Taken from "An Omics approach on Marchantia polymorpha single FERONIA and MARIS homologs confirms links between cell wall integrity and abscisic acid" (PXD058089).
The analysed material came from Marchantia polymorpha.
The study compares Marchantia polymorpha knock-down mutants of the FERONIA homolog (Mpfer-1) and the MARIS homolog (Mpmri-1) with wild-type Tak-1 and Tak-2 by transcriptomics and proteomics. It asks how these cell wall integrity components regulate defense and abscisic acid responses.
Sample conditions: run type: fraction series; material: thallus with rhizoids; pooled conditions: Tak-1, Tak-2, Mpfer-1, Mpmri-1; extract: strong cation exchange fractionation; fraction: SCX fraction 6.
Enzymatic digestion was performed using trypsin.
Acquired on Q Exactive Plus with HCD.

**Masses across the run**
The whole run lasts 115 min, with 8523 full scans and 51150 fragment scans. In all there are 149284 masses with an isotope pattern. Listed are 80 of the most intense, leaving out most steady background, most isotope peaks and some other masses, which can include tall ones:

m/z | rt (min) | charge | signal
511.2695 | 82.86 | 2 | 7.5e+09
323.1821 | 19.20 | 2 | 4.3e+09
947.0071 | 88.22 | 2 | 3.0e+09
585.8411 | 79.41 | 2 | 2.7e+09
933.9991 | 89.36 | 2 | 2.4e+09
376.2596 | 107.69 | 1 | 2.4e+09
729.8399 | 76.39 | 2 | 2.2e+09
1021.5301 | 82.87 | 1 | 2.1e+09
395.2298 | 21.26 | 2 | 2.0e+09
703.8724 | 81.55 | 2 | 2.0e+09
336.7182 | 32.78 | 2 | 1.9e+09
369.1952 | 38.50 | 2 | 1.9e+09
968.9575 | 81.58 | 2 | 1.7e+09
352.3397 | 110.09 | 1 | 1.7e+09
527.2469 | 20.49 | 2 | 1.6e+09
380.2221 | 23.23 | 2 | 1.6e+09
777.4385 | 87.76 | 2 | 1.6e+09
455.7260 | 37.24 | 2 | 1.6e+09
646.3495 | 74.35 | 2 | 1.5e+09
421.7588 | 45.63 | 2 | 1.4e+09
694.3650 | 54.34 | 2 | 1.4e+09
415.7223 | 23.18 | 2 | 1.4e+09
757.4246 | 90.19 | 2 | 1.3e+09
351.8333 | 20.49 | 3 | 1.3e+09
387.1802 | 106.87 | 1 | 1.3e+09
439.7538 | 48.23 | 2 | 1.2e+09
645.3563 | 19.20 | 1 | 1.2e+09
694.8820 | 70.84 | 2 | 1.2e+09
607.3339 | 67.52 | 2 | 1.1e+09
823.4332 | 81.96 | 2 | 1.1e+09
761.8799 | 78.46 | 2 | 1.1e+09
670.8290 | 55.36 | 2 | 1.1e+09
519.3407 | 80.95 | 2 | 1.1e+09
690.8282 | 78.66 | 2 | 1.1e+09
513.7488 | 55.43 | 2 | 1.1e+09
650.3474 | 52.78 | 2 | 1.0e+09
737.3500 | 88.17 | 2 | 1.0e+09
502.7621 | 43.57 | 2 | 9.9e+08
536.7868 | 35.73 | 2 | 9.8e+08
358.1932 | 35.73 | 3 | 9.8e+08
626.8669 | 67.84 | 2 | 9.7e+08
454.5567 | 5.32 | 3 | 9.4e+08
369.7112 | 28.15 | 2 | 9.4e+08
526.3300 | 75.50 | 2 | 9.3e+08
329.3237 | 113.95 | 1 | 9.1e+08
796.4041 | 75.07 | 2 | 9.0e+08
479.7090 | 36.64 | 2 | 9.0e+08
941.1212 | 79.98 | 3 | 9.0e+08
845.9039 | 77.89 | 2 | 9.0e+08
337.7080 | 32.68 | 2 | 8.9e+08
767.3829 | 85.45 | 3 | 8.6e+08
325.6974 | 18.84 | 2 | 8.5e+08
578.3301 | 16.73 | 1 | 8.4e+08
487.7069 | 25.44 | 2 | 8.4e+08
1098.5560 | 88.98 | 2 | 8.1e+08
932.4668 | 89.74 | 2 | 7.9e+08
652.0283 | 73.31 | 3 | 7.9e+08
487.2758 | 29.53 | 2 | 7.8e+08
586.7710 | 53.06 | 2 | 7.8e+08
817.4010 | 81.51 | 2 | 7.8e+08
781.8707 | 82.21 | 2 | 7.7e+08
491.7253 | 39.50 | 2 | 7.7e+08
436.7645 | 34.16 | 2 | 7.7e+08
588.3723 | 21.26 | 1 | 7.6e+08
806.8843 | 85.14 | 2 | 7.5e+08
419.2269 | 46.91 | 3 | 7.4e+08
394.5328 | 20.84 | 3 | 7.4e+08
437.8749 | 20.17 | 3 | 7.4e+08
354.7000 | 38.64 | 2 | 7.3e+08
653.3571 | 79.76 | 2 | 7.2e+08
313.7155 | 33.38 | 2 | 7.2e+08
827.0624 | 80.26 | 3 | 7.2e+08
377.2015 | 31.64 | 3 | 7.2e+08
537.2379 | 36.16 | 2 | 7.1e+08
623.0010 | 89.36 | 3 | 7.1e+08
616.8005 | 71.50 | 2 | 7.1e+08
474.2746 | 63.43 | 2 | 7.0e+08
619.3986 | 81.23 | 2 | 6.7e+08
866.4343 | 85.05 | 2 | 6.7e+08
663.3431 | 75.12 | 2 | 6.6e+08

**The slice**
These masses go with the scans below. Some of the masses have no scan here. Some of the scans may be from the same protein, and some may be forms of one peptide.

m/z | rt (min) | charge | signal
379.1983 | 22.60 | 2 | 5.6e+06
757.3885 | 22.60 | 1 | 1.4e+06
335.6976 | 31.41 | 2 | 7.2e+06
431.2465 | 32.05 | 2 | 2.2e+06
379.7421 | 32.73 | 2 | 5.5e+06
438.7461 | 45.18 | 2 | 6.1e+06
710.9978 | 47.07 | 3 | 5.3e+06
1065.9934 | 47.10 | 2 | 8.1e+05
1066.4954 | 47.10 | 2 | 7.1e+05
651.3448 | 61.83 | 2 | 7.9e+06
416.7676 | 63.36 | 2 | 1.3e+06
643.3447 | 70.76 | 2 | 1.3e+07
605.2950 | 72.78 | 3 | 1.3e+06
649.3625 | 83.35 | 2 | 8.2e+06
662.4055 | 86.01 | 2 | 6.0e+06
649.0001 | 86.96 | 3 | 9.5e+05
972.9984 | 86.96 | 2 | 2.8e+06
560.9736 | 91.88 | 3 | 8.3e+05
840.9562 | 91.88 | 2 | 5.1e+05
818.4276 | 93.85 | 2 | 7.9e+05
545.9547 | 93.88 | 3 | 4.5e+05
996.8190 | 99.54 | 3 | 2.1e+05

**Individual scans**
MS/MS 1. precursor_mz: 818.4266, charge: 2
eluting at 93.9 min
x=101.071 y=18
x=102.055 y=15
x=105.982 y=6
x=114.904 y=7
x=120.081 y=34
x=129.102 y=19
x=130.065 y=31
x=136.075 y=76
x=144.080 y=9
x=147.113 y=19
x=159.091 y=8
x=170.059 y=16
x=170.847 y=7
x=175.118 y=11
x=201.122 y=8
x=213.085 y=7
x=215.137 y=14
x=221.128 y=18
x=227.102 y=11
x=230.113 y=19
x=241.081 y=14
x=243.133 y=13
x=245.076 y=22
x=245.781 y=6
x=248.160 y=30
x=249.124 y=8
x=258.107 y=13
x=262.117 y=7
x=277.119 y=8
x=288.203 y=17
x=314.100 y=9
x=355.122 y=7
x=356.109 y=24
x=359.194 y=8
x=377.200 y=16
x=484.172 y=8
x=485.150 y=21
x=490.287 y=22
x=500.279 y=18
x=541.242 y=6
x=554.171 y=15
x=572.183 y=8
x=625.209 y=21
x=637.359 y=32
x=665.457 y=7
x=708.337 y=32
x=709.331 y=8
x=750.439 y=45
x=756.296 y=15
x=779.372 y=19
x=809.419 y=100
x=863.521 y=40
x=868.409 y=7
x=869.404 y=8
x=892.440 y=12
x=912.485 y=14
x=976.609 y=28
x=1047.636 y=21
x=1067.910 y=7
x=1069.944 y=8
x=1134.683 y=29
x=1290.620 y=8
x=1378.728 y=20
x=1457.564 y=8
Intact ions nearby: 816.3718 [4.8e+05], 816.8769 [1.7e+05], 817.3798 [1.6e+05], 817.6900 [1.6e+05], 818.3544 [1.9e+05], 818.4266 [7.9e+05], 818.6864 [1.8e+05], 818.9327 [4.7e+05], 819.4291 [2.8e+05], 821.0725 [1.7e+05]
Peaks accounted for:
| m/z | ion |
|---|---|
| 147.11 | y1 |
| 248.16 | y2 |
| 377.20 | y3 |
| 490.29 | y4 |
| 637.36 | y5 |
| 750.44 | y6 |
| 863.52 | y7 |
| 976.61 | y8 |
| 1047.64 | y9 |
| 1134.68 | y10 |
| 1378.73 | y12 |
| 258.11 | b2 |
| 129.10 | y1-H2O |
| 359.19 | y3-H2O |
| 241.08 | b2-NH3 |
| 355.12 | b3-H2O |
| 356.11 | b3-NH3 |
| 484.17 | b4-H2O |
| 485.15 | b4-NH3 |
| 572.18 | b5-NH3 |
| 756.30 | b7-NH3 |
| 868.41 | b8-H2O |
| 101.07 | a1 |
| 230.11 | a2 |
| 809.42 | prec-H2O^2+ |
| 215.14 | internal LE-CO |
| 243.13 | internal LE |
| 245.08 | internal ED |
| 102.06 | immonium E |
| 120.08 | immonium F |
Call: QEDESALLLFLETK (confidence 99%)
From: Pep3/Vps18/deep orange domain-containing protein (Mp_4g11360, A0AAF6B8S4)

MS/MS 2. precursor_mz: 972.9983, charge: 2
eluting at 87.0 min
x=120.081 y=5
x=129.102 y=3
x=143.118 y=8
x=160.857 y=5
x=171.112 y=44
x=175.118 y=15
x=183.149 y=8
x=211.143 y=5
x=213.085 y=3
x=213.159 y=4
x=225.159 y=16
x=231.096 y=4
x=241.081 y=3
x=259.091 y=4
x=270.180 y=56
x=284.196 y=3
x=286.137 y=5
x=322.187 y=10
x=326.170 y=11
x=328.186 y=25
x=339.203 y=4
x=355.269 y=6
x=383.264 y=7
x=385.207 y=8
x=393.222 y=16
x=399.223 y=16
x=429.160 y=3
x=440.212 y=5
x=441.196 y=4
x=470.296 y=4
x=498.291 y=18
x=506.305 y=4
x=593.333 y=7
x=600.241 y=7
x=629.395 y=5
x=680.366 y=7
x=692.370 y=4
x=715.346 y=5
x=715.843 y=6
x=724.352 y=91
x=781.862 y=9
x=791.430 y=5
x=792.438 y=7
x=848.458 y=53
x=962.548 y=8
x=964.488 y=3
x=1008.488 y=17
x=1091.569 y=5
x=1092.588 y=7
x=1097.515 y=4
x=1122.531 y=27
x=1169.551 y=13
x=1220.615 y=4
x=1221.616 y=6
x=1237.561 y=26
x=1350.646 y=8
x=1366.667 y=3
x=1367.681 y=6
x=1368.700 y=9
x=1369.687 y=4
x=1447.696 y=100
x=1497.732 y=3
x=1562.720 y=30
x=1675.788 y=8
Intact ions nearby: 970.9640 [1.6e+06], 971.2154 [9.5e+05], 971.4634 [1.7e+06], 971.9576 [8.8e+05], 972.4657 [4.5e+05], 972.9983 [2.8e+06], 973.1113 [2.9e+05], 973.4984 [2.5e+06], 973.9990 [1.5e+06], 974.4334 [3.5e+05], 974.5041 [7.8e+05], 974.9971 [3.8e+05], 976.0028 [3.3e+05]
Peaks accounted for:
| m/z | ion |
|---|---|
| 175.12 | y1 |
| 322.19 | y2 |
| 393.22 | y3 |
| 506.31 | y4 |
| 593.33 | y5 |
| 680.37 | y6 |
| 848.46 | y8 |
| 1008.49 | y9 |
| 1122.53 | y10 |
| 1237.56 | y11 |
| 1350.65 | y12 |
| 1447.70 | y13 |
| 724.35 | y13^2+ |
| 1562.72 | y14 |
| 781.86 | y14^2+ |
| 171.11 | b2 |
| 270.18 | b3 |
| 383.26 | b4 |
| 498.29 | b5 |
| 1097.52 | b10 |
| 715.35 | y13-H2O^2+ |
| 715.84 | y13-NH3^2+ |
| 143.12 | a2 |
| 355.27 | a4 |
| 470.30 | a5 |
| 964.49 | prec-NH3^2+ |
| 183.15 | internal PL-CO |
| 211.14 | internal PL |
| 213.09 | internal DP |
| 213.16 | internal VL |
| 284.20 | internal AVL |
| 326.17 | internal LDP |
| 328.19 | internal VLD |
| 399.22 | internal AVLD |
| 440.21 | internal PLDN |
| 441.20 | internal DPLD |
| 600.24 | internal PLDNC(+57.02) |
| 120.08 | immonium F |
Call: VAVLDPLDNC(+57.02)PASSIAFR (confidence 99%)
From: phosphoribosylaminoimidazole carboxylase (AXG93_2062s1180, A0A176VEU2)

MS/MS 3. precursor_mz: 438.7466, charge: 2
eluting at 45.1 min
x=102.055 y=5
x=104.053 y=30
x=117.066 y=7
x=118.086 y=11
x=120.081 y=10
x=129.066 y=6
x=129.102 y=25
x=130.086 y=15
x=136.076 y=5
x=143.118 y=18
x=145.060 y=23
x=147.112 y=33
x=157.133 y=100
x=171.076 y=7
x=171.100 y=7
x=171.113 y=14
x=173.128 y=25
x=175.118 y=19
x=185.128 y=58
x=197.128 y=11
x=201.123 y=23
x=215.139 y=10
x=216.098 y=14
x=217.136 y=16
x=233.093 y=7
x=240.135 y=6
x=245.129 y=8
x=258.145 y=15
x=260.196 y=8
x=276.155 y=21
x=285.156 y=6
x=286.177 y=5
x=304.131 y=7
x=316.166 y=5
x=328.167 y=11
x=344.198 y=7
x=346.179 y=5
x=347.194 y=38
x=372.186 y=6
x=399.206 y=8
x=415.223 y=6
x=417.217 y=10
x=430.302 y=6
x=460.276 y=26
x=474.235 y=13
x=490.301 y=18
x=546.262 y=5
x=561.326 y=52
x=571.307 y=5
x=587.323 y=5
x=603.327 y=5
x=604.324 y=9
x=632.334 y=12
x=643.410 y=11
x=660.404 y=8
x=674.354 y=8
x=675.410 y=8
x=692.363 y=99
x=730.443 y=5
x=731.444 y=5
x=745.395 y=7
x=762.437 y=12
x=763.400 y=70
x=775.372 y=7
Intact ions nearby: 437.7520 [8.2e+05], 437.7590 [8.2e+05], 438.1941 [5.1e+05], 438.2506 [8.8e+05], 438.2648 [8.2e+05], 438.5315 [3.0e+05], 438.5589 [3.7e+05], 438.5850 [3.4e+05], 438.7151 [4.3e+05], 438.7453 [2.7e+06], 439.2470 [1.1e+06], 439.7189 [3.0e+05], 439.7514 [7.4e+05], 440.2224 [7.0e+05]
Peaks accounted for:
| m/z | ion |
|---|---|
| 147.11 | y1 |
| 276.16 | y2 |
| 347.19 | y3 |
| 460.28 | y4 |
| 561.33 | y5 |
| 692.36 | y6 |
| 763.40 | y7 |
| 185.13 | b2 |
| 316.17 | b3 |
| 417.22 | b4 |
| 129.10 | y1-H2O |
| 130.09 | y1-NH3 |
| 258.15 | y2-H2O |
| 674.35 | y6-H2O |
| 745.40 | y7-H2O |
| 399.21 | b4-H2O |
| 157.13 | a2 |
| 197.13 | internal TI-H2O |
| 215.14 | internal TI |
| 233.09 | internal MT |
| 286.18 | internal TIA |
| 304.13 | internal AMT |
| 328.17 | internal MTI-H2O |
| 346.18 | internal MTI |
| 102.06 | immonium E |
| 104.05 | immonium M |
Call: LAMTIAEK (confidence 99%)
From: phosphoribosylaminoimidazole carboxylase (AXG93_2062s1180, A0A176VEU2)

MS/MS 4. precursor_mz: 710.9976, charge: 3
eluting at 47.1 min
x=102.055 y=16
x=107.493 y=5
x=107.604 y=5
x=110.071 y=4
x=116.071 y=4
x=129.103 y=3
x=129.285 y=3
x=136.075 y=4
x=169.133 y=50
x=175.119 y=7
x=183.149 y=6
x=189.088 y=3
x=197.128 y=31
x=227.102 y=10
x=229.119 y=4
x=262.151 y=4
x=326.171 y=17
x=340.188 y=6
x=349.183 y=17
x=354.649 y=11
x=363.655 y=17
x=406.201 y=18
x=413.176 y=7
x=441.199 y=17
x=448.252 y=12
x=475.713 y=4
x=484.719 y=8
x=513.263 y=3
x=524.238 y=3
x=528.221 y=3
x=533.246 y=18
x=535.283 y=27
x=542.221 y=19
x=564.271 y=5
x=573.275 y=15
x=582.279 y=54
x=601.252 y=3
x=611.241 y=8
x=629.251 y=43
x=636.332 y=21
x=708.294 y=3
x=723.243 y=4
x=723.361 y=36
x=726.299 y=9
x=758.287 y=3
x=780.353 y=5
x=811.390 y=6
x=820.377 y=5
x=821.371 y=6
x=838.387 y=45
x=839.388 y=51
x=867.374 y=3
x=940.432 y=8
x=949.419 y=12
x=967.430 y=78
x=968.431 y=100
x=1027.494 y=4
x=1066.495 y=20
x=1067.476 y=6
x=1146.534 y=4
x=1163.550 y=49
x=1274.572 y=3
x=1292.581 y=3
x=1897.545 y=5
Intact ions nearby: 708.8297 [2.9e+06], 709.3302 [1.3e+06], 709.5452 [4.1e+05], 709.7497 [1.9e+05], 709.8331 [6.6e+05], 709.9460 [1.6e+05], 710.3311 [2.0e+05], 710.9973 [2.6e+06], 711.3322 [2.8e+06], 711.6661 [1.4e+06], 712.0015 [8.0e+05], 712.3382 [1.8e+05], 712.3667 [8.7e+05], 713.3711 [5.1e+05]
Peaks accounted for:
| m/z | ion |
|---|---|
| 175.12 | y1 |
| 262.15 | y2 |
| 349.18 | y3 |
| 448.25 | y4 |
| 535.28 | y5 |
| 636.33 | y6 |
| 723.36 | y7 |
| 838.39 | y8 |
| 967.43 | y9 |
| 1066.50 | y10 |
| 1163.55 | y11 |
| 582.28 | y11^2+ |
| 1292.58 | y12 |
| 189.09 | b2 |
| 413.18 | b4 |
| 542.22 | b5 |
| 629.25 | b6 |
| 726.30 | b7 |
| 363.66 | b7^2+ |
| 839.39 | b8 |
| 968.43 | b9 |
| 484.72 | b9^2+ |
| 533.25 | b10^2+ |
| 820.38 | y8-H2O |
| 949.42 | y9-H2O |
| 573.28 | y11-H2O^2+ |
| 1274.57 | y12-H2O |
| 611.24 | b6-H2O |
| 708.29 | b7-H2O |
| 354.65 | b7-H2O^2+ |
| 821.37 | b8-H2O |
| 475.71 | b9-H2O^2+ |
| 524.24 | b10-H2O^2+ |
| 1146.53 | b11-H2O |
| 601.25 | a6 |
| 811.39 | a8 |
| 940.43 | a9 |
| 169.13 | internal PV-CO |
| 197.13 | internal PV |
| 227.10 | internal EP |
| 229.12 | internal VE |
| 326.17 | internal EPV |
| 340.19 | internal PIE |
| 441.20 | internal PVED |
| 102.06 | immonium E |
| 110.07 | immonium H |
Call: TSSHESPIEPVEDSTSVSSR (confidence 99%)
From: UBX domain-containing protein (Mp_4g19030, A0AAF6BBG3)

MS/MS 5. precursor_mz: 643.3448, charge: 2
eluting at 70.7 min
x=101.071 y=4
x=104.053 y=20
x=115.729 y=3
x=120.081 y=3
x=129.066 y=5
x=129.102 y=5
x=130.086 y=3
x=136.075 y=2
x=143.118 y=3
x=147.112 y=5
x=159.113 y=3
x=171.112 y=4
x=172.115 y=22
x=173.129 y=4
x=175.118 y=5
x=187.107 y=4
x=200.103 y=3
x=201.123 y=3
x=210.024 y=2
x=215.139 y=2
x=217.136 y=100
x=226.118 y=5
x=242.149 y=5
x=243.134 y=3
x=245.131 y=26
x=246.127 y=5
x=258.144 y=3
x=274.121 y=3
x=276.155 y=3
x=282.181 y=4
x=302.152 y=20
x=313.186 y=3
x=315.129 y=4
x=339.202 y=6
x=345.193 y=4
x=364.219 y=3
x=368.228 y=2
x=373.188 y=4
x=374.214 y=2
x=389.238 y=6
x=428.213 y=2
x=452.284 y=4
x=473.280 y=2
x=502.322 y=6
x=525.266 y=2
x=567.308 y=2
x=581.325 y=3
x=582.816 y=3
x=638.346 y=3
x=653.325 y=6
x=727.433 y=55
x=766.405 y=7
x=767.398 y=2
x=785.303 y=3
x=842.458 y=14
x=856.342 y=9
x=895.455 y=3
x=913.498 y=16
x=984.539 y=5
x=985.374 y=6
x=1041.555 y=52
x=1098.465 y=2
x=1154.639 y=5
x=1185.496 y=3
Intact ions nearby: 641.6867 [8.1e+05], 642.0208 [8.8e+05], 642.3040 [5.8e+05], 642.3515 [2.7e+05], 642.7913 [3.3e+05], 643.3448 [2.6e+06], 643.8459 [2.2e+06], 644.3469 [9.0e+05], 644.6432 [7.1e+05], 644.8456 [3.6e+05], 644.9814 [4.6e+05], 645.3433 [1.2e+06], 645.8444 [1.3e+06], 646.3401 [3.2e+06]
Peaks accounted for:
| m/z | ion |
|---|---|
| 147.11 | y1 |
| 276.16 | y2 |
| 389.24 | y3 |
| 502.32 | y4 |
| 727.43 | y6 |
| 364.22 | y6^2+ |
| 842.46 | y7 |
| 913.50 | y8 |
| 984.54 | y9 |
| 1041.56 | y10 |
| 1154.64 | y11 |
| 245.13 | b2 |
| 302.15 | b3 |
| 373.19 | b4 |
| 129.10 | y1-H2O |
| 130.09 | y1-NH3 |
| 258.14 | y2-H2O |
| 217.14 | a2 |
| 345.19 | a4 |
| 129.07 | internal GA |
| 143.12 | internal LG-CO |
| 171.11 | internal LG |
| 200.10 | internal GAA |
| 215.14 | internal LE-CO |
| 226.12 | internal PQ |
| 242.15 | internal QL |
| 243.13 | internal LE |
| 313.19 | internal LGAA |
| 315.13 | internal GAAD |
| 339.20 | internal PQL |
| 452.28 | internal PQLL |
| 581.33 | internal PQLLE |
| 101.07 | immonium Q |
| 104.05 | immonium M |
Call: MLGAADPQLLEK (confidence 99%)
From: phosphoribosylaminoimidazole carboxylase (AXG93_2062s1180, A0A176VEU2)

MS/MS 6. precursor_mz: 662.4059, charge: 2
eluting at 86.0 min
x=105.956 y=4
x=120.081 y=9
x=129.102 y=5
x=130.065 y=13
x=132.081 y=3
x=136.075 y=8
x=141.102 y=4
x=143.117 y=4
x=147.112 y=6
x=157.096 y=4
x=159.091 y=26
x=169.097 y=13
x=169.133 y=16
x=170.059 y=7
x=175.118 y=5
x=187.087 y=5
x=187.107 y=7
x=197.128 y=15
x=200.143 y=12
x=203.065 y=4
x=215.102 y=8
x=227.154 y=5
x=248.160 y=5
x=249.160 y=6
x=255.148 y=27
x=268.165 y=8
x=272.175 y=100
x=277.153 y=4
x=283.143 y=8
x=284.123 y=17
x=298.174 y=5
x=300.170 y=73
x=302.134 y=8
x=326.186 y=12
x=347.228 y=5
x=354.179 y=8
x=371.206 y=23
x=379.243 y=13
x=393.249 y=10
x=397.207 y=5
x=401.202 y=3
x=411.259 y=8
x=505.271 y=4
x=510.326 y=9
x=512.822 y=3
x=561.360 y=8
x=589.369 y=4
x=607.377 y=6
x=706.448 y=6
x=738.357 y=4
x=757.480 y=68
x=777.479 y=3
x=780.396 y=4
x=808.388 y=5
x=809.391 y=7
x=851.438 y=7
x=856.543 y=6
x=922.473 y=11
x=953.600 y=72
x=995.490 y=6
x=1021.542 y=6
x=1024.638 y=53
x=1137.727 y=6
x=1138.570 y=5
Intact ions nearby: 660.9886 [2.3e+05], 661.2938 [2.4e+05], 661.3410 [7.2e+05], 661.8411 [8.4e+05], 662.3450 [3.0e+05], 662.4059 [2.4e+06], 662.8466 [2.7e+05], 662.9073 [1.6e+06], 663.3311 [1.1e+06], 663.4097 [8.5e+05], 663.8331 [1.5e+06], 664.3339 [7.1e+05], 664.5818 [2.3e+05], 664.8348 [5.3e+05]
Peaks accounted for:
| m/z | ion |
|---|---|
| 147.11 | y1 |
| 248.16 | y2 |
| 347.23 | y3 |
| 561.36 | y5 |
| 757.48 | y7 |
| 379.24 | y7^2+ |
| 856.54 | y8 |
| 953.60 | y9 |
| 1024.64 | y10 |
| 512.82 | y10^2+ |
| 1137.73 | y11 |
| 300.17 | b2 |
| 371.21 | b3 |
| 129.10 | y1-H2O |
| 272.18 | a2 |
| 141.10 | internal AP-CO |
| 169.10 | internal AP |
| 169.13 | internal PV-CO |
| 197.13 | internal PV |
| 268.17 | internal APV |
| 298.17 | internal PVT |
| 393.25 | internal PVPV |
| 411.26 | internal PVTI |
| 510.33 | internal PVTIV |
| 607.38 | internal PVPVTI |
| 159.09 | immonium W |
Call: WLAPVPVTIVTK (confidence 99%)
From: 3'-5' exonuclease domain-containing protein (MARPO_0072s0029, A0A2R6WN62)

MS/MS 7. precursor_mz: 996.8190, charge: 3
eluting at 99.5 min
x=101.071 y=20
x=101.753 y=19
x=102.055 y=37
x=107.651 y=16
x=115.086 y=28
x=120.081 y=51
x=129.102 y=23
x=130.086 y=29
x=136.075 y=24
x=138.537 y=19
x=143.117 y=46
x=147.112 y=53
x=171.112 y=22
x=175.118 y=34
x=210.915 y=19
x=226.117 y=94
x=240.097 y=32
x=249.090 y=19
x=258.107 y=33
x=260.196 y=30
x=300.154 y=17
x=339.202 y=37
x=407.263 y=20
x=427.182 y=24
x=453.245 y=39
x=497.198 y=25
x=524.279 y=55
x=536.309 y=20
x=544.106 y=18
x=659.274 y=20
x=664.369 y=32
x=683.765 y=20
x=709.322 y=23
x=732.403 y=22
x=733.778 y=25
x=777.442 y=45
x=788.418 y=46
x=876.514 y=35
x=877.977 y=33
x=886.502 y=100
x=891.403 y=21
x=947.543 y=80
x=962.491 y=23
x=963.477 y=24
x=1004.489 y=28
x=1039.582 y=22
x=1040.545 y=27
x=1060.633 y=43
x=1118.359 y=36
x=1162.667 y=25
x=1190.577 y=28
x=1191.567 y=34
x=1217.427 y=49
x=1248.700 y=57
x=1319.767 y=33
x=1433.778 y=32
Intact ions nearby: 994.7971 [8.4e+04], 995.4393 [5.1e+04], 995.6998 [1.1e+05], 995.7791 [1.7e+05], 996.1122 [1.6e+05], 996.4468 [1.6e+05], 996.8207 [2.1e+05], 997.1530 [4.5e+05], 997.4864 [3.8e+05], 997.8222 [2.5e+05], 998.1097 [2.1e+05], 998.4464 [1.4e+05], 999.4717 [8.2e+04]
Peaks accounted for:
| m/z | ion |
|---|---|
| 147.11 | y1 |
| 260.20 | y2 |
| 407.26 | y3 |
| 536.31 | y4 |
| 664.37 | y5 |
| 777.44 | y6 |
| 876.51 | y7 |
| 947.54 | y8 |
| 1060.63 | y9 |
| 1248.70 | y11 |
| 1319.77 | y12 |
| 1433.78 | y13 |
| 886.50 | y16^2+ |
| 258.11 | b2 |
| 1118.36 | b9 |
| 1217.43 | b10 |
| 129.10 | y1-H2O |
| 130.09 | y1-NH3 |
| 877.98 | y16-NH3^2+ |
| 240.10 | b2-H2O |
| 497.20 | b4-H2O |
| 102.06 | a1 |
| 143.12 | internal AV-CO |
| 171.11 | internal AV |
| 226.12 | internal PQ |
| 339.20 | internal PQL |
| 427.18 | internal DDVP |
| 453.25 | internal PQLN |
| 524.28 | internal PQLNA |
| 101.07 | immonium Q |
| 120.08 | immonium F |
Call: EQEQEEDDDVPQLNASTLAVLQEFLK (confidence 99%)
From: Protein-lysine N-methyltransferase (AXG93_4805s1080, A0A176VI15)

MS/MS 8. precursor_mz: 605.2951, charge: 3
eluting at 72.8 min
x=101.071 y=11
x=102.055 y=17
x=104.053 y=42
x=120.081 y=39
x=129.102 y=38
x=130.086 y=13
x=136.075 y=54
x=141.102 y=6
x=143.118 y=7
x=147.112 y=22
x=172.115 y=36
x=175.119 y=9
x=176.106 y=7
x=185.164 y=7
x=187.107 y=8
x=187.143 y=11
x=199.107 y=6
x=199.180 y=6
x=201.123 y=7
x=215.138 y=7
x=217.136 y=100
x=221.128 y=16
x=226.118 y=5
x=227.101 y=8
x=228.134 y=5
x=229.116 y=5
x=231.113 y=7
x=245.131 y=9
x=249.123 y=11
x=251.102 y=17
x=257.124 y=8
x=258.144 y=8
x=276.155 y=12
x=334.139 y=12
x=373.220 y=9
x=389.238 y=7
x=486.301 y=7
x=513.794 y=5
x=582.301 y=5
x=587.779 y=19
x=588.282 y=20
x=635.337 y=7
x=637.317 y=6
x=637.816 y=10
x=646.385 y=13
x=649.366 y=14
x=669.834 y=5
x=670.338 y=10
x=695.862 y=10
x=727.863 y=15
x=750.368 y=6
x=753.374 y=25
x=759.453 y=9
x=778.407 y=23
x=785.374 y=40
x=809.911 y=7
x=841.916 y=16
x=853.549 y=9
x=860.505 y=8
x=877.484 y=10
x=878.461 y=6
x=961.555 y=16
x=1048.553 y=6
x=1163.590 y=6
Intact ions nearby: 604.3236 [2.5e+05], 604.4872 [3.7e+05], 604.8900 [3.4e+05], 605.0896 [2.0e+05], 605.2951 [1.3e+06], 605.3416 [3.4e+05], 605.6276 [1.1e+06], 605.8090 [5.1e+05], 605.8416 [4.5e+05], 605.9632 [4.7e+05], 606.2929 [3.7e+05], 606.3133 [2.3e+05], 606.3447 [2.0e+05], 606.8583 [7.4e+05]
Peaks accounted for:
| m/z | ion |
|---|---|
| 147.11 | y1 |
| 276.16 | y2 |
| 389.24 | y3 |
| 635.34 | y5 |
| 750.37 | y6 |
| 878.46 | y7 |
| 1163.59 | y10 |
| 582.30 | y10^2+ |
| 727.86 | y12^2+ |
| 785.37 | y13^2+ |
| 841.92 | y14^2+ |
| 245.13 | b2 |
| 129.10 | y1-H2O |
| 130.09 | y1-NH3 |
| 258.14 | y2-H2O |
| 637.32 | y11-H2O^2+ |
| 637.82 | y11-NH3^2+ |
| 695.86 | y12-CH4SO^2+ |
| 753.37 | y13-CH4SO^2+ |
| 809.91 | y14-CH4SO^2+ |
| 217.14 | a2 |
| 201.12 | internal ID-CO |
| 229.12 | internal ID |
| 101.07 | immonium Q |
| 102.06 | immonium E |
| 104.05 | immonium M |
| 136.08 | immonium Y |
Call: MIDYQDGLKDM(+15.99)VLEK (confidence 99%)
From: phosphoribosylaminoimidazole carboxylase (AXG93_2062s1180, A0A176VEU2)
Another precursor seems to contribute: GEFVEYIPTR/2 at m/z 605.81, with y1 175.12, b3 334.14, y3 373.22, y4 486.30, y5 649.37, y6 778.41

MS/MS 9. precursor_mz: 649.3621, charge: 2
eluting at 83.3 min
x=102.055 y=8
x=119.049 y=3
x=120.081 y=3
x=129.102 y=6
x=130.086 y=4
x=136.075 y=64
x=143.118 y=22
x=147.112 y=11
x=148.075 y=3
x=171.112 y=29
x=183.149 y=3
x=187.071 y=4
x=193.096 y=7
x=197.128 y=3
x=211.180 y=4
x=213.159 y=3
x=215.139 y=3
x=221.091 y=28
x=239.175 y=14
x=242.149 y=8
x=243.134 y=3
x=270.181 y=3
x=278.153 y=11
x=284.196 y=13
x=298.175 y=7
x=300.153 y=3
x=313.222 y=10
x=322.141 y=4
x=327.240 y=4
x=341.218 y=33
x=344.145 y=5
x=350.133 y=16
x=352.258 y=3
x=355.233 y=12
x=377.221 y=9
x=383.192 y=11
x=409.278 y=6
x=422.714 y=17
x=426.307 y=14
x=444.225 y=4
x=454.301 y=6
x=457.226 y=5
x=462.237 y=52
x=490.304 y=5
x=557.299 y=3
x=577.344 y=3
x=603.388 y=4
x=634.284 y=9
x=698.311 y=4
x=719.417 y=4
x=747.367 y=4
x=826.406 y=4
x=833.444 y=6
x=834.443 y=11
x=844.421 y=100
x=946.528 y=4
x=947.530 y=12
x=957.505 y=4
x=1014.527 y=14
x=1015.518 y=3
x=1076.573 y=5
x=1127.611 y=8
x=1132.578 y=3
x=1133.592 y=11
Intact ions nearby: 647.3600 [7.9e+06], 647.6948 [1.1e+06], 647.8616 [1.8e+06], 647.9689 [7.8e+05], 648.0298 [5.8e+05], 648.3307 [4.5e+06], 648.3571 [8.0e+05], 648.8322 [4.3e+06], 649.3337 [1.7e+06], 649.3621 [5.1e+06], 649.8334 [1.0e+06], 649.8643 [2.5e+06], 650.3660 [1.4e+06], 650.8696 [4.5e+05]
Peaks accounted for:
| m/z | ion |
|---|---|
| 147.11 | y1 |
| 278.15 | y2 |
| 462.24 | y4 |
| 634.28 | y6 |
| 747.37 | y7 |
| 844.42 | y8 |
| 422.71 | y8^2+ |
| 957.51 | y9 |
| 1014.53 | y10 |
| 1127.61 | y11 |
| 171.11 | b2 |
| 284.20 | b3 |
| 341.22 | b4 |
| 454.30 | b5 |
| 129.10 | y1-H2O |
| 130.09 | y1-NH3 |
| 444.23 | y4-H2O |
| 826.41 | y8-H2O |
| 1133.59 | b12-H2O |
| 143.12 | a2 |
| 313.22 | a4 |
| 426.31 | a5 |
| 213.16 | internal VL |
| 270.18 | internal VLG |
| 383.19 | internal PLGD |
Call: AVLGLPLGDPSMK (confidence 99%)
From: phosphoribosylaminoimidazole carboxylase (AXG93_2062s1180, A0A176VEU2)
Another precursor seems to contribute: YGELDDIIVMK/2 at m/z 648.33, with b2 221.09, b3 350.13, y3 377.22, y4 490.30, y5 603.39, y7 833.44, y8 946.53

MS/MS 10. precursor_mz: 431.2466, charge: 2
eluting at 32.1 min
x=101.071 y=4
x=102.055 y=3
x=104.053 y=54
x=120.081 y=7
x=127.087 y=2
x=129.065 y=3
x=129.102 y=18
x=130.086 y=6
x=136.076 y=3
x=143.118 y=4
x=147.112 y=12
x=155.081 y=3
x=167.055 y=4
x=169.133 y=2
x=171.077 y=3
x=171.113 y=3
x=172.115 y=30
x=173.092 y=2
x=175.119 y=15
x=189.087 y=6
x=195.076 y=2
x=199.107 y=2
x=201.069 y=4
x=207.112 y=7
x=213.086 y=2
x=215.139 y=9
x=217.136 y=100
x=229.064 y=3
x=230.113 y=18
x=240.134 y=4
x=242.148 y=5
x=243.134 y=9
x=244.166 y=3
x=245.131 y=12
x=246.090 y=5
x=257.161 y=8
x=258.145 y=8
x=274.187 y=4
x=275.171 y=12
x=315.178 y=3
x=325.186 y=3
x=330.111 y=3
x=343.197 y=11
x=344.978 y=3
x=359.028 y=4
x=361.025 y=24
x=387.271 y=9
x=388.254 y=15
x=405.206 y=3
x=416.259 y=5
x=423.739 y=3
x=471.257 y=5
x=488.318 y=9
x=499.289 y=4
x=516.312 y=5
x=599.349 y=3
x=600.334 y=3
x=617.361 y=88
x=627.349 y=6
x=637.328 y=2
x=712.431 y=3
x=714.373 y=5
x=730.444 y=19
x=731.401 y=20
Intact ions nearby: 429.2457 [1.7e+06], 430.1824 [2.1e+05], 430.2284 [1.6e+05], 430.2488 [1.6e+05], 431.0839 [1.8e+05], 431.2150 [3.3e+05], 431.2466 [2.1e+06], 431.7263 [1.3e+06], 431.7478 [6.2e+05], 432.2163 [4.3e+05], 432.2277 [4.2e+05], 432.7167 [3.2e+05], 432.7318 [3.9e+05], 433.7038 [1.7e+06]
Peaks accounted for:
| m/z | ion |
|---|---|
| 147.11 | y1 |
| 275.17 | y2 |
| 388.25 | y3 |
| 516.31 | y4 |
| 617.36 | y5 |
| 730.44 | y6 |
| 245.13 | b2 |
| 129.10 | y1-H2O |
| 130.09 | y1-NH3 |
| 257.16 | y2-H2O |
| 258.15 | y2-NH3 |
| 499.29 | y4-NH3 |
| 599.35 | y5-H2O |
| 600.33 | y5-NH3 |
| 712.43 | y6-H2O |
| 217.14 | a2 |
| 215.14 | internal IT |
| 230.11 | internal TQ |
| 242.15 | internal QL |
| 325.19 | internal ITQ-H2O |
| 343.20 | internal ITQ |
| 471.26 | internal TQLQ |
| 101.07 | immonium Q |
| 104.05 | immonium M |
Call: MITQLQK (confidence 99%)
From: 3'-5' exonuclease domain-containing protein (MARPO_0072s0029, A0A2R6WN62)

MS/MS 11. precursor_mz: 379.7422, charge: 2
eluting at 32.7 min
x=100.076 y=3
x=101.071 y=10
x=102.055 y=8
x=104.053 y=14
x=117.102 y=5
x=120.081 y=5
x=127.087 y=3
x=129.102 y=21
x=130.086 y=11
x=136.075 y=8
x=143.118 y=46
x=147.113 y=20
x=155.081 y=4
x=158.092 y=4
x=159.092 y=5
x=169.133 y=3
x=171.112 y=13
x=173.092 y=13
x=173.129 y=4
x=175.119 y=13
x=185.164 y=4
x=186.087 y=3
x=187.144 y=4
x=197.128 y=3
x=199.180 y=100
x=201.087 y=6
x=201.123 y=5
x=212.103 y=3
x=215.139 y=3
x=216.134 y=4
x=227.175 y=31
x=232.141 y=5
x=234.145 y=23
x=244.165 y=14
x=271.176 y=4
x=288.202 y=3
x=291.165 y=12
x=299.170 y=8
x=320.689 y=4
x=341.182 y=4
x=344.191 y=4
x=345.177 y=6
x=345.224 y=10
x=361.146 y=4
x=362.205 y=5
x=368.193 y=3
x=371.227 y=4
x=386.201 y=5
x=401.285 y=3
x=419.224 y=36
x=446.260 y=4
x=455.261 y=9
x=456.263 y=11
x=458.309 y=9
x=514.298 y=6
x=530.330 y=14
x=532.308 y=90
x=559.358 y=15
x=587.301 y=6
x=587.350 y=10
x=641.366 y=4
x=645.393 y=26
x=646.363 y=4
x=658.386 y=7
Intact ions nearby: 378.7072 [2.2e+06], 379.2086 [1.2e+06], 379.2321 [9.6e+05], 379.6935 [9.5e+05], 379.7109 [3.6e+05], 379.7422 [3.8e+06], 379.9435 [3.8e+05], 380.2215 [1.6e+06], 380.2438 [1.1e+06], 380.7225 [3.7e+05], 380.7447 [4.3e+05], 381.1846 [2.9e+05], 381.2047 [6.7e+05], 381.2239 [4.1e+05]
Peaks accounted for:
| m/z | ion |
|---|---|
| 147.11 | y1 |
| 234.15 | y2 |
| 362.21 | y3 |
| 419.22 | y4 |
| 532.31 | y5 |
| 645.39 | y6 |
| 227.18 | b2 |
| 129.10 | y1-H2O |
| 130.09 | y1-NH3 |
| 216.13 | y2-H2O |
| 344.19 | y3-H2O |
| 345.18 | y3-NH3 |
| 514.30 | y5-H2O |
| 199.18 | a2 |
| 371.23 | prec-NH3^2+ |
| 143.12 | internal LG-CO |
| 158.09 | internal GQ-CO |
| 171.11 | internal LG |
| 186.09 | internal GQ |
| 299.17 | internal LGQ |
| 386.20 | internal LGQS |
| 101.07 | immonium Q |
Call: LLLGQSK (confidence 95%)
From: Pep3/Vps18/deep orange domain-containing protein (Mp_4g11360, A0AAF6B8S4)

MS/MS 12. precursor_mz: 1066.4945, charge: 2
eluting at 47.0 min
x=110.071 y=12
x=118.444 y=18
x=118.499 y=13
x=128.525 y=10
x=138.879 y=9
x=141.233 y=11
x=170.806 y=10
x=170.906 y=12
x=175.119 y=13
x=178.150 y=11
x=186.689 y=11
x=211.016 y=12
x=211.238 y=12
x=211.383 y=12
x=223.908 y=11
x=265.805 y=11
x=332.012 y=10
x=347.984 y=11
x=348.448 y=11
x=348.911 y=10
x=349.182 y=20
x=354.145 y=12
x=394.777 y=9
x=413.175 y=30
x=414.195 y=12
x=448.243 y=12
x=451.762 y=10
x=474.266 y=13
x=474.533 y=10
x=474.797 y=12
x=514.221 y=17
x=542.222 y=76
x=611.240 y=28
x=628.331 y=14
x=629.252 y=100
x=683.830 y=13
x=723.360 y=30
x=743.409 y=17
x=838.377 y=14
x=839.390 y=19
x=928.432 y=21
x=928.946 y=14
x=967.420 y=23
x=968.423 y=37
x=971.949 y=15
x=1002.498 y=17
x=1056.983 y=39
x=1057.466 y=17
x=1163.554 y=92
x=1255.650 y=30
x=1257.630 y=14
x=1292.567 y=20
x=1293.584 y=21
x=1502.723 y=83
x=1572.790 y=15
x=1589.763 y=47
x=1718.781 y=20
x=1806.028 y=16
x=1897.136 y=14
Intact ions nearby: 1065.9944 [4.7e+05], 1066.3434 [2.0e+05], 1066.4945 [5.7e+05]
Peaks accounted for:
| m/z | ion |
|---|---|
| 175.12 | y1 |
| 349.18 | y3 |
| 448.24 | y4 |
| 723.36 | y7 |
| 838.38 | y8 |
| 967.42 | y9 |
| 1163.55 | y11 |
| 1292.57 | y12 |
| 1502.72 | y14 |
| 1589.76 | y15 |
| 1718.78 | y16 |
| 928.43 | y17^2+ |
| 971.95 | y18^2+ |
| 413.18 | b4 |
| 542.22 | b5 |
| 629.25 | b6 |
| 839.39 | b8 |
| 968.42 | b9 |
| 1293.58 | b12 |
| 611.24 | b6-H2O |
| 514.22 | a5 |
| 1056.98 | prec-H2O^2+ |
| 1057.47 | prec-NH3^2+ |
| 110.07 | immonium H |
Call: TSSHESPIEPVEDSTSVSSR picked at isotope +1 (confidence 99%)
From: UBX domain-containing protein (Mp_4g19030, A0AAF6BBG3)

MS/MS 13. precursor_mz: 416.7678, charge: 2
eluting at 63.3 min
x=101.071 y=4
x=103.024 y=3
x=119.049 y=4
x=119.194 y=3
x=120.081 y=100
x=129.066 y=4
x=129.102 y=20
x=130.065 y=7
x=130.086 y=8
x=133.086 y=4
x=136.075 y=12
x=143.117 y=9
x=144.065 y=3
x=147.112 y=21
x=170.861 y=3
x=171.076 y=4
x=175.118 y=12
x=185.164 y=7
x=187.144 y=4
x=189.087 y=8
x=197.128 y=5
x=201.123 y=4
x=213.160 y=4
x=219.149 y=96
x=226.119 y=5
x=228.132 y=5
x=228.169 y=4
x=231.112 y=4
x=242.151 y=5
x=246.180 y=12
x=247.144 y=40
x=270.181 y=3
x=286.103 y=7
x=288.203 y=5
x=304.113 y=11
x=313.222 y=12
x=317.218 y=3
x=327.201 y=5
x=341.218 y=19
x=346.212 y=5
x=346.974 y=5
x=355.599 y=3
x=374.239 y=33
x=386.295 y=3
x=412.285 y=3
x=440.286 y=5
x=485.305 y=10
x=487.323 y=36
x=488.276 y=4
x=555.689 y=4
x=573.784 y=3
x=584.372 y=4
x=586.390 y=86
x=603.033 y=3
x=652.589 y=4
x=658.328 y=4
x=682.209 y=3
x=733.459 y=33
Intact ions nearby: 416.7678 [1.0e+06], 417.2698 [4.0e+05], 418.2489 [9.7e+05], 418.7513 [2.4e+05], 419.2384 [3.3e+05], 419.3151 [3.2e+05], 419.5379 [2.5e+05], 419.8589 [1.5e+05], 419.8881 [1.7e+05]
Peaks accounted for:
| m/z | ion |
|---|---|
| 147.11 | y1 |
| 246.18 | y2 |
| 317.22 | y3 |
| 374.24 | y4 |
| 487.32 | y5 |
| 586.39 | y6 |
| 733.46 | y7 |
| 247.14 | b2 |
| 346.21 | b3 |
| 129.10 | y1-H2O |
| 130.09 | y1-NH3 |
| 228.17 | y2-H2O |
| 219.15 | a2 |
| 101.07 | internal GA-CO |
| 129.07 | internal GA |
| 185.16 | internal VI-CO |
| 213.16 | internal VI |
| 228.13 | internal GAV |
| 242.15 | internal IGA |
| 270.18 | internal VIG |
| 341.22 | internal VIGA |
| 120.08 | immonium F |
Call: VFVIGAVK (confidence 99%)
From: 3'-5' exonuclease domain-containing protein (MARPO_0072s0029, A0A2R6WN62)

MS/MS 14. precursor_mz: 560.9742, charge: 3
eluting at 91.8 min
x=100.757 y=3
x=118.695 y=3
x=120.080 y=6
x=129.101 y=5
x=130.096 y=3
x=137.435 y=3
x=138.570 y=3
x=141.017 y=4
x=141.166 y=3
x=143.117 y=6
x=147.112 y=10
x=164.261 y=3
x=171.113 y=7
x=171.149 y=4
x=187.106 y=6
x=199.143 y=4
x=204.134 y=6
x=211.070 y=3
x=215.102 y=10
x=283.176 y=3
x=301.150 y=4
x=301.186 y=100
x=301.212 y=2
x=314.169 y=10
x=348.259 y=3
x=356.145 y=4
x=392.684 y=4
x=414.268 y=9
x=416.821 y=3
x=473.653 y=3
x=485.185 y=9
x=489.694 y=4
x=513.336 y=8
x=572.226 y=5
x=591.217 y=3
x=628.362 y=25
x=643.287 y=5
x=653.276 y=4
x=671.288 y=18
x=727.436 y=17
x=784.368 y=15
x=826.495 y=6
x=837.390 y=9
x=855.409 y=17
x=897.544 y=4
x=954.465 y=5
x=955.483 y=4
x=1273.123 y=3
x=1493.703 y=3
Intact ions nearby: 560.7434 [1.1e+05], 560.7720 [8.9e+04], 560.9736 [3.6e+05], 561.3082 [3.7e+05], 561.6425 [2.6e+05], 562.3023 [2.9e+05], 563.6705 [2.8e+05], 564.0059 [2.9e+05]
Peaks accounted for:
| m/z | ion |
|---|---|
| 147.11 | y1 |
| 204.13 | y2 |
| 301.19 | y3 |
| 414.27 | y4 |
| 513.34 | y5 |
| 628.36 | y6 |
| 727.44 | y7 |
| 826.50 | y8 |
| 897.54 | y9 |
| 572.23 | b5 |
| 671.29 | b6 |
| 784.37 | b7 |
| 855.41 | b8 |
| 954.47 | b9 |
| 129.10 | y1-H2O |
| 187.11 | y2-NH3 |
| 283.18 | y3-H2O |
| 653.28 | b6-H2O |
| 837.39 | b8-H2O |
| 643.29 | a6 |
| 143.12 | internal AV-CO |
| 171.11 | internal AV |
| 171.15 | internal VV-CO |
| 199.14 | internal VV |
| 215.10 | internal VD |
| 314.17 | internal VVD |
| 356.15 | internal PEE |
| 485.19 | internal PEEE |
Call: SPEEEVLAVVDVIPGK (confidence 99%)
From: 3'-5' exonuclease domain-containing protein (MARPO_0072s0029, A0A2R6WN62)

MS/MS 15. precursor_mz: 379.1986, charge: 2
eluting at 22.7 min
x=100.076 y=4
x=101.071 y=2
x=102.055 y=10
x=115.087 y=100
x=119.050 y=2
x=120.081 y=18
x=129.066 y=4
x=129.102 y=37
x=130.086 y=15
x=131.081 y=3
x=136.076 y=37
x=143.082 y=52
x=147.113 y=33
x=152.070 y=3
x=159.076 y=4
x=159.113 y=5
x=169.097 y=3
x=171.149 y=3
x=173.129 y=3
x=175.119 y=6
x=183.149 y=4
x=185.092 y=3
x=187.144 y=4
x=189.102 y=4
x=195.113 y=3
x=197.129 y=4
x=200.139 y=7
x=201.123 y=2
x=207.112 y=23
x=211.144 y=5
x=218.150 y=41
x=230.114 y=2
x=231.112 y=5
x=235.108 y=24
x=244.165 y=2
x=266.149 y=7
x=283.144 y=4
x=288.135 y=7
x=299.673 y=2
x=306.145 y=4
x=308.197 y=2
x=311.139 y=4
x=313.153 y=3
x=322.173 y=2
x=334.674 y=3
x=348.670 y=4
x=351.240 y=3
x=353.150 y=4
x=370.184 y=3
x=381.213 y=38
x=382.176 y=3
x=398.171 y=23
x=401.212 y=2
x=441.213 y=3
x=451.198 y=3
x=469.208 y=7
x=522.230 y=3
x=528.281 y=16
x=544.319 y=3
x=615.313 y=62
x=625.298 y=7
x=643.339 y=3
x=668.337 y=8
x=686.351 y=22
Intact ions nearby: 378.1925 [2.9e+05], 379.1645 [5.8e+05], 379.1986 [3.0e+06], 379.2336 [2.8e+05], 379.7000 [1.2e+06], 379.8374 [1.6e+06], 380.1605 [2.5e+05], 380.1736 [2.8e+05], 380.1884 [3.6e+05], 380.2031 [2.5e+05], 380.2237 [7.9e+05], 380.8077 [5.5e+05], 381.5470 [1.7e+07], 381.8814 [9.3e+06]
Peaks accounted for:
| m/z | ion |
|---|---|
| 147.11 | y1 |
| 218.15 | y2 |
| 381.21 | y3 |
| 528.28 | y4 |
| 615.31 | y5 |
| 686.35 | y6 |
| 143.08 | b2 |
| 230.11 | b3 |
| 129.10 | y1-H2O |
| 130.09 | y1-NH3 |
| 200.14 | y2-H2O |
| 201.12 | y2-NH3 |
| 668.34 | y6-H2O |
| 334.67 | y6-H2O^2+ |
| 522.23 | b5-H2O |
| 115.09 | a2 |
| 131.08 | internal AS-CO |
| 159.08 | internal AS |
| 207.11 | internal SF-CO |
| 235.11 | internal SF |
| 283.14 | internal FY-CO |
| 288.14 | internal ASF-H2O |
| 306.15 | internal ASF |
| 311.14 | internal FY |
| 382.18 | internal FYA |
| 398.17 | internal SFY |
| 469.21 | internal ASFY |
| 120.08 | immonium F |
| 136.08 | immonium Y |
Call: AASFYAK (confidence 99%)
From: Pep3/Vps18/deep orange domain-containing protein (Mp_4g11360, A0AAF6B8S4)

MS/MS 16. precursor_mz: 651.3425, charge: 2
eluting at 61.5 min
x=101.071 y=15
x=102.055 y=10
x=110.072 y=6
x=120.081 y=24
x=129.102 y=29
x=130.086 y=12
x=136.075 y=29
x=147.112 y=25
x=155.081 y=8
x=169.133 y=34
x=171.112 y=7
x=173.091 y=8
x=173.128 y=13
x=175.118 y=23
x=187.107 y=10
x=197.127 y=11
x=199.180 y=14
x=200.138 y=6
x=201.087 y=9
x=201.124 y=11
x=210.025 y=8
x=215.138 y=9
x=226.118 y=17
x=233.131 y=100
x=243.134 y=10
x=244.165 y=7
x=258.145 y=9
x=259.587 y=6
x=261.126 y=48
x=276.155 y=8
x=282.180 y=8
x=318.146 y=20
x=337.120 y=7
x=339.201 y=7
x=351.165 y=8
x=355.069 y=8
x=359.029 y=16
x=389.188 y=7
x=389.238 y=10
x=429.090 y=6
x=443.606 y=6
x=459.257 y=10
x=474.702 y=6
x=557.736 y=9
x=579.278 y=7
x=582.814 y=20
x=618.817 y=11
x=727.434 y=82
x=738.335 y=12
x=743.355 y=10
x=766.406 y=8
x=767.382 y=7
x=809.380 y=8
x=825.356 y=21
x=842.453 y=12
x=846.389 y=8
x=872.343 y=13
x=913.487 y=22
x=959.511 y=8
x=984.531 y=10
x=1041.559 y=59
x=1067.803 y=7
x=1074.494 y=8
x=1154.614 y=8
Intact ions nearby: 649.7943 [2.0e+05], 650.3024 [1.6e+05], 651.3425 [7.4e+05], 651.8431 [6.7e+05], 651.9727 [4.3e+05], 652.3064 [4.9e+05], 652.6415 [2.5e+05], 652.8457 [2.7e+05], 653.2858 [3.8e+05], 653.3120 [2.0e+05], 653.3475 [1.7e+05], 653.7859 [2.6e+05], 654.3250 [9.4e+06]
Compared with scan 5, the neutral mass is about 16.00 Da heavier. Shared peaks include scan 5's y1, y2, y3, y6, y7, y8, y9 and y10. Shifted by that mass: that scan's b2 to 261.13, b3 to 318.15, b4 to 389.19.
Peaks accounted for:
| m/z | ion |
|---|---|
| 147.11 | y1 |
| 276.16 | y2 |
| 389.24 | y3 |
| 727.43 | y6 |
| 842.45 | y7 |
| 913.49 | y8 |
| 984.53 | y9 |
| 1041.56 | y10 |
| 261.13 | b2 |
| 318.15 | b3 |
| 389.19 | b4 |
| 129.10 | y1-H2O |
| 130.09 | y1-NH3 |
| 258.15 | y2-H2O |
| 197.13 | b2-CH4SO |
| 233.13 | a2 |
| 171.11 | internal LG |
| 215.14 | internal LE-CO |
| 226.12 | internal PQ |
| 243.13 | internal LE |
| 339.20 | internal PQL |
| 101.07 | immonium Q |
| 102.06 | immonium E |
Call: M(+15.99)LGAADPQLLEK (confidence 99%)
From: phosphoribosylaminoimidazole carboxylase (AXG93_2062s1180, A0A176VEU2)

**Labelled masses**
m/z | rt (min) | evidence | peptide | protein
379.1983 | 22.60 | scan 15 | AASFYAK | Pep3/Vps18/deep orange domain-containing protein (A0AAF6B8S4)
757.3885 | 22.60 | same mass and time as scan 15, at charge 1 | AASFYAK | Pep3/Vps18/deep orange domain-containing protein (A0AAF6B8S4)
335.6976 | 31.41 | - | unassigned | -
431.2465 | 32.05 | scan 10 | MITQLQK | 3'-5' exonuclease domain-containing protein (A0A2R6WN62)
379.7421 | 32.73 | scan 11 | LLLGQSK | Pep3/Vps18/deep orange domain-containing protein (A0AAF6B8S4)
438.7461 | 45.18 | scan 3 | LAMTIAEK | phosphoribosylaminoimidazole carboxylase (A0A176VEU2)
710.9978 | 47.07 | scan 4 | TSSHESPIEPVEDSTSVSSR | UBX domain-containing protein (A0AAF6BBG3)
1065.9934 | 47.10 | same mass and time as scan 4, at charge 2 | TSSHESPIEPVEDSTSVSSR | UBX domain-containing protein (A0AAF6BBG3)
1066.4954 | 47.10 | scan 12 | TSSHESPIEPVEDSTSVSSR picked at isotope +1 | UBX domain-containing protein (A0AAF6BBG3)
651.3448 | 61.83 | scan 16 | M(+15.99)LGAADPQLLEK | phosphoribosylaminoimidazole carboxylase (A0A176VEU2)
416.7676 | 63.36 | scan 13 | VFVIGAVK | 3'-5' exonuclease domain-containing protein (A0A2R6WN62)
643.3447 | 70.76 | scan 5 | MLGAADPQLLEK | phosphoribosylaminoimidazole carboxylase (A0A176VEU2)
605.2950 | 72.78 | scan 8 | MIDYQDGLKDM(+15.99)VLEK | phosphoribosylaminoimidazole carboxylase (A0A176VEU2)
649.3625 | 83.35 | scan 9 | AVLGLPLGDPSMK | phosphoribosylaminoimidazole carboxylase (A0A176VEU2)
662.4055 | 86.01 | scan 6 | WLAPVPVTIVTK | 3'-5' exonuclease domain-containing protein (A0A2R6WN62)
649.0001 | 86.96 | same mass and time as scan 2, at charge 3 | VAVLDPLDNC(+57.02)PASSIAFR | phosphoribosylaminoimidazole carboxylase (A0A176VEU2)
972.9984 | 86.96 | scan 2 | VAVLDPLDNC(+57.02)PASSIAFR | phosphoribosylaminoimidazole carboxylase (A0A176VEU2)
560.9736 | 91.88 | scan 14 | SPEEEVLAVVDVIPGK | 3'-5' exonuclease domain-containing protein (A0A2R6WN62)
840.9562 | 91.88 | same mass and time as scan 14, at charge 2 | SPEEEVLAVVDVIPGK | 3'-5' exonuclease domain-containing protein (A0A2R6WN62)
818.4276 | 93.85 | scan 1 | QEDESALLLFLETK | Pep3/Vps18/deep orange domain-containing protein (A0AAF6B8S4)
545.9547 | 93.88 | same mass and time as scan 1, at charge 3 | QEDESALLLFLETK | Pep3/Vps18/deep orange domain-containing protein (A0AAF6B8S4)
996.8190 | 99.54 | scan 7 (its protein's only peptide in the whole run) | EQEQEEDDDVPQLNASTLAVLQEFLK | Protein-lysine N-methyltransferase (A0A176VI15) (rests on one peptide)

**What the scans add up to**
- Scans 1, 11 and 15: 3 peptides of Pep3/Vps18/deep orange domain-containing protein (Mp_4g11360, A0AAF6B8S4). These scans cover residues 442-448, 508-514 and 684-697 of its 1031 residues.
- Scans 2, 3, 5, 8, 9 and 16: 5 peptides of phosphoribosylaminoimidazole carboxylase (AXG93_2062s1180, A0A176VEU2). These scans cover residues 136-153, 339-346, 400-412 and 639-665 of its 679 residues.
- Scans 6, 10, 13 and 14: 4 peptides of 3'-5' exonuclease domain-containing protein (MARPO_0072s0029, A0A2R6WN62). These scans cover residues 50-61, 240-246, 290-305 and 340-347 of its 361 residues.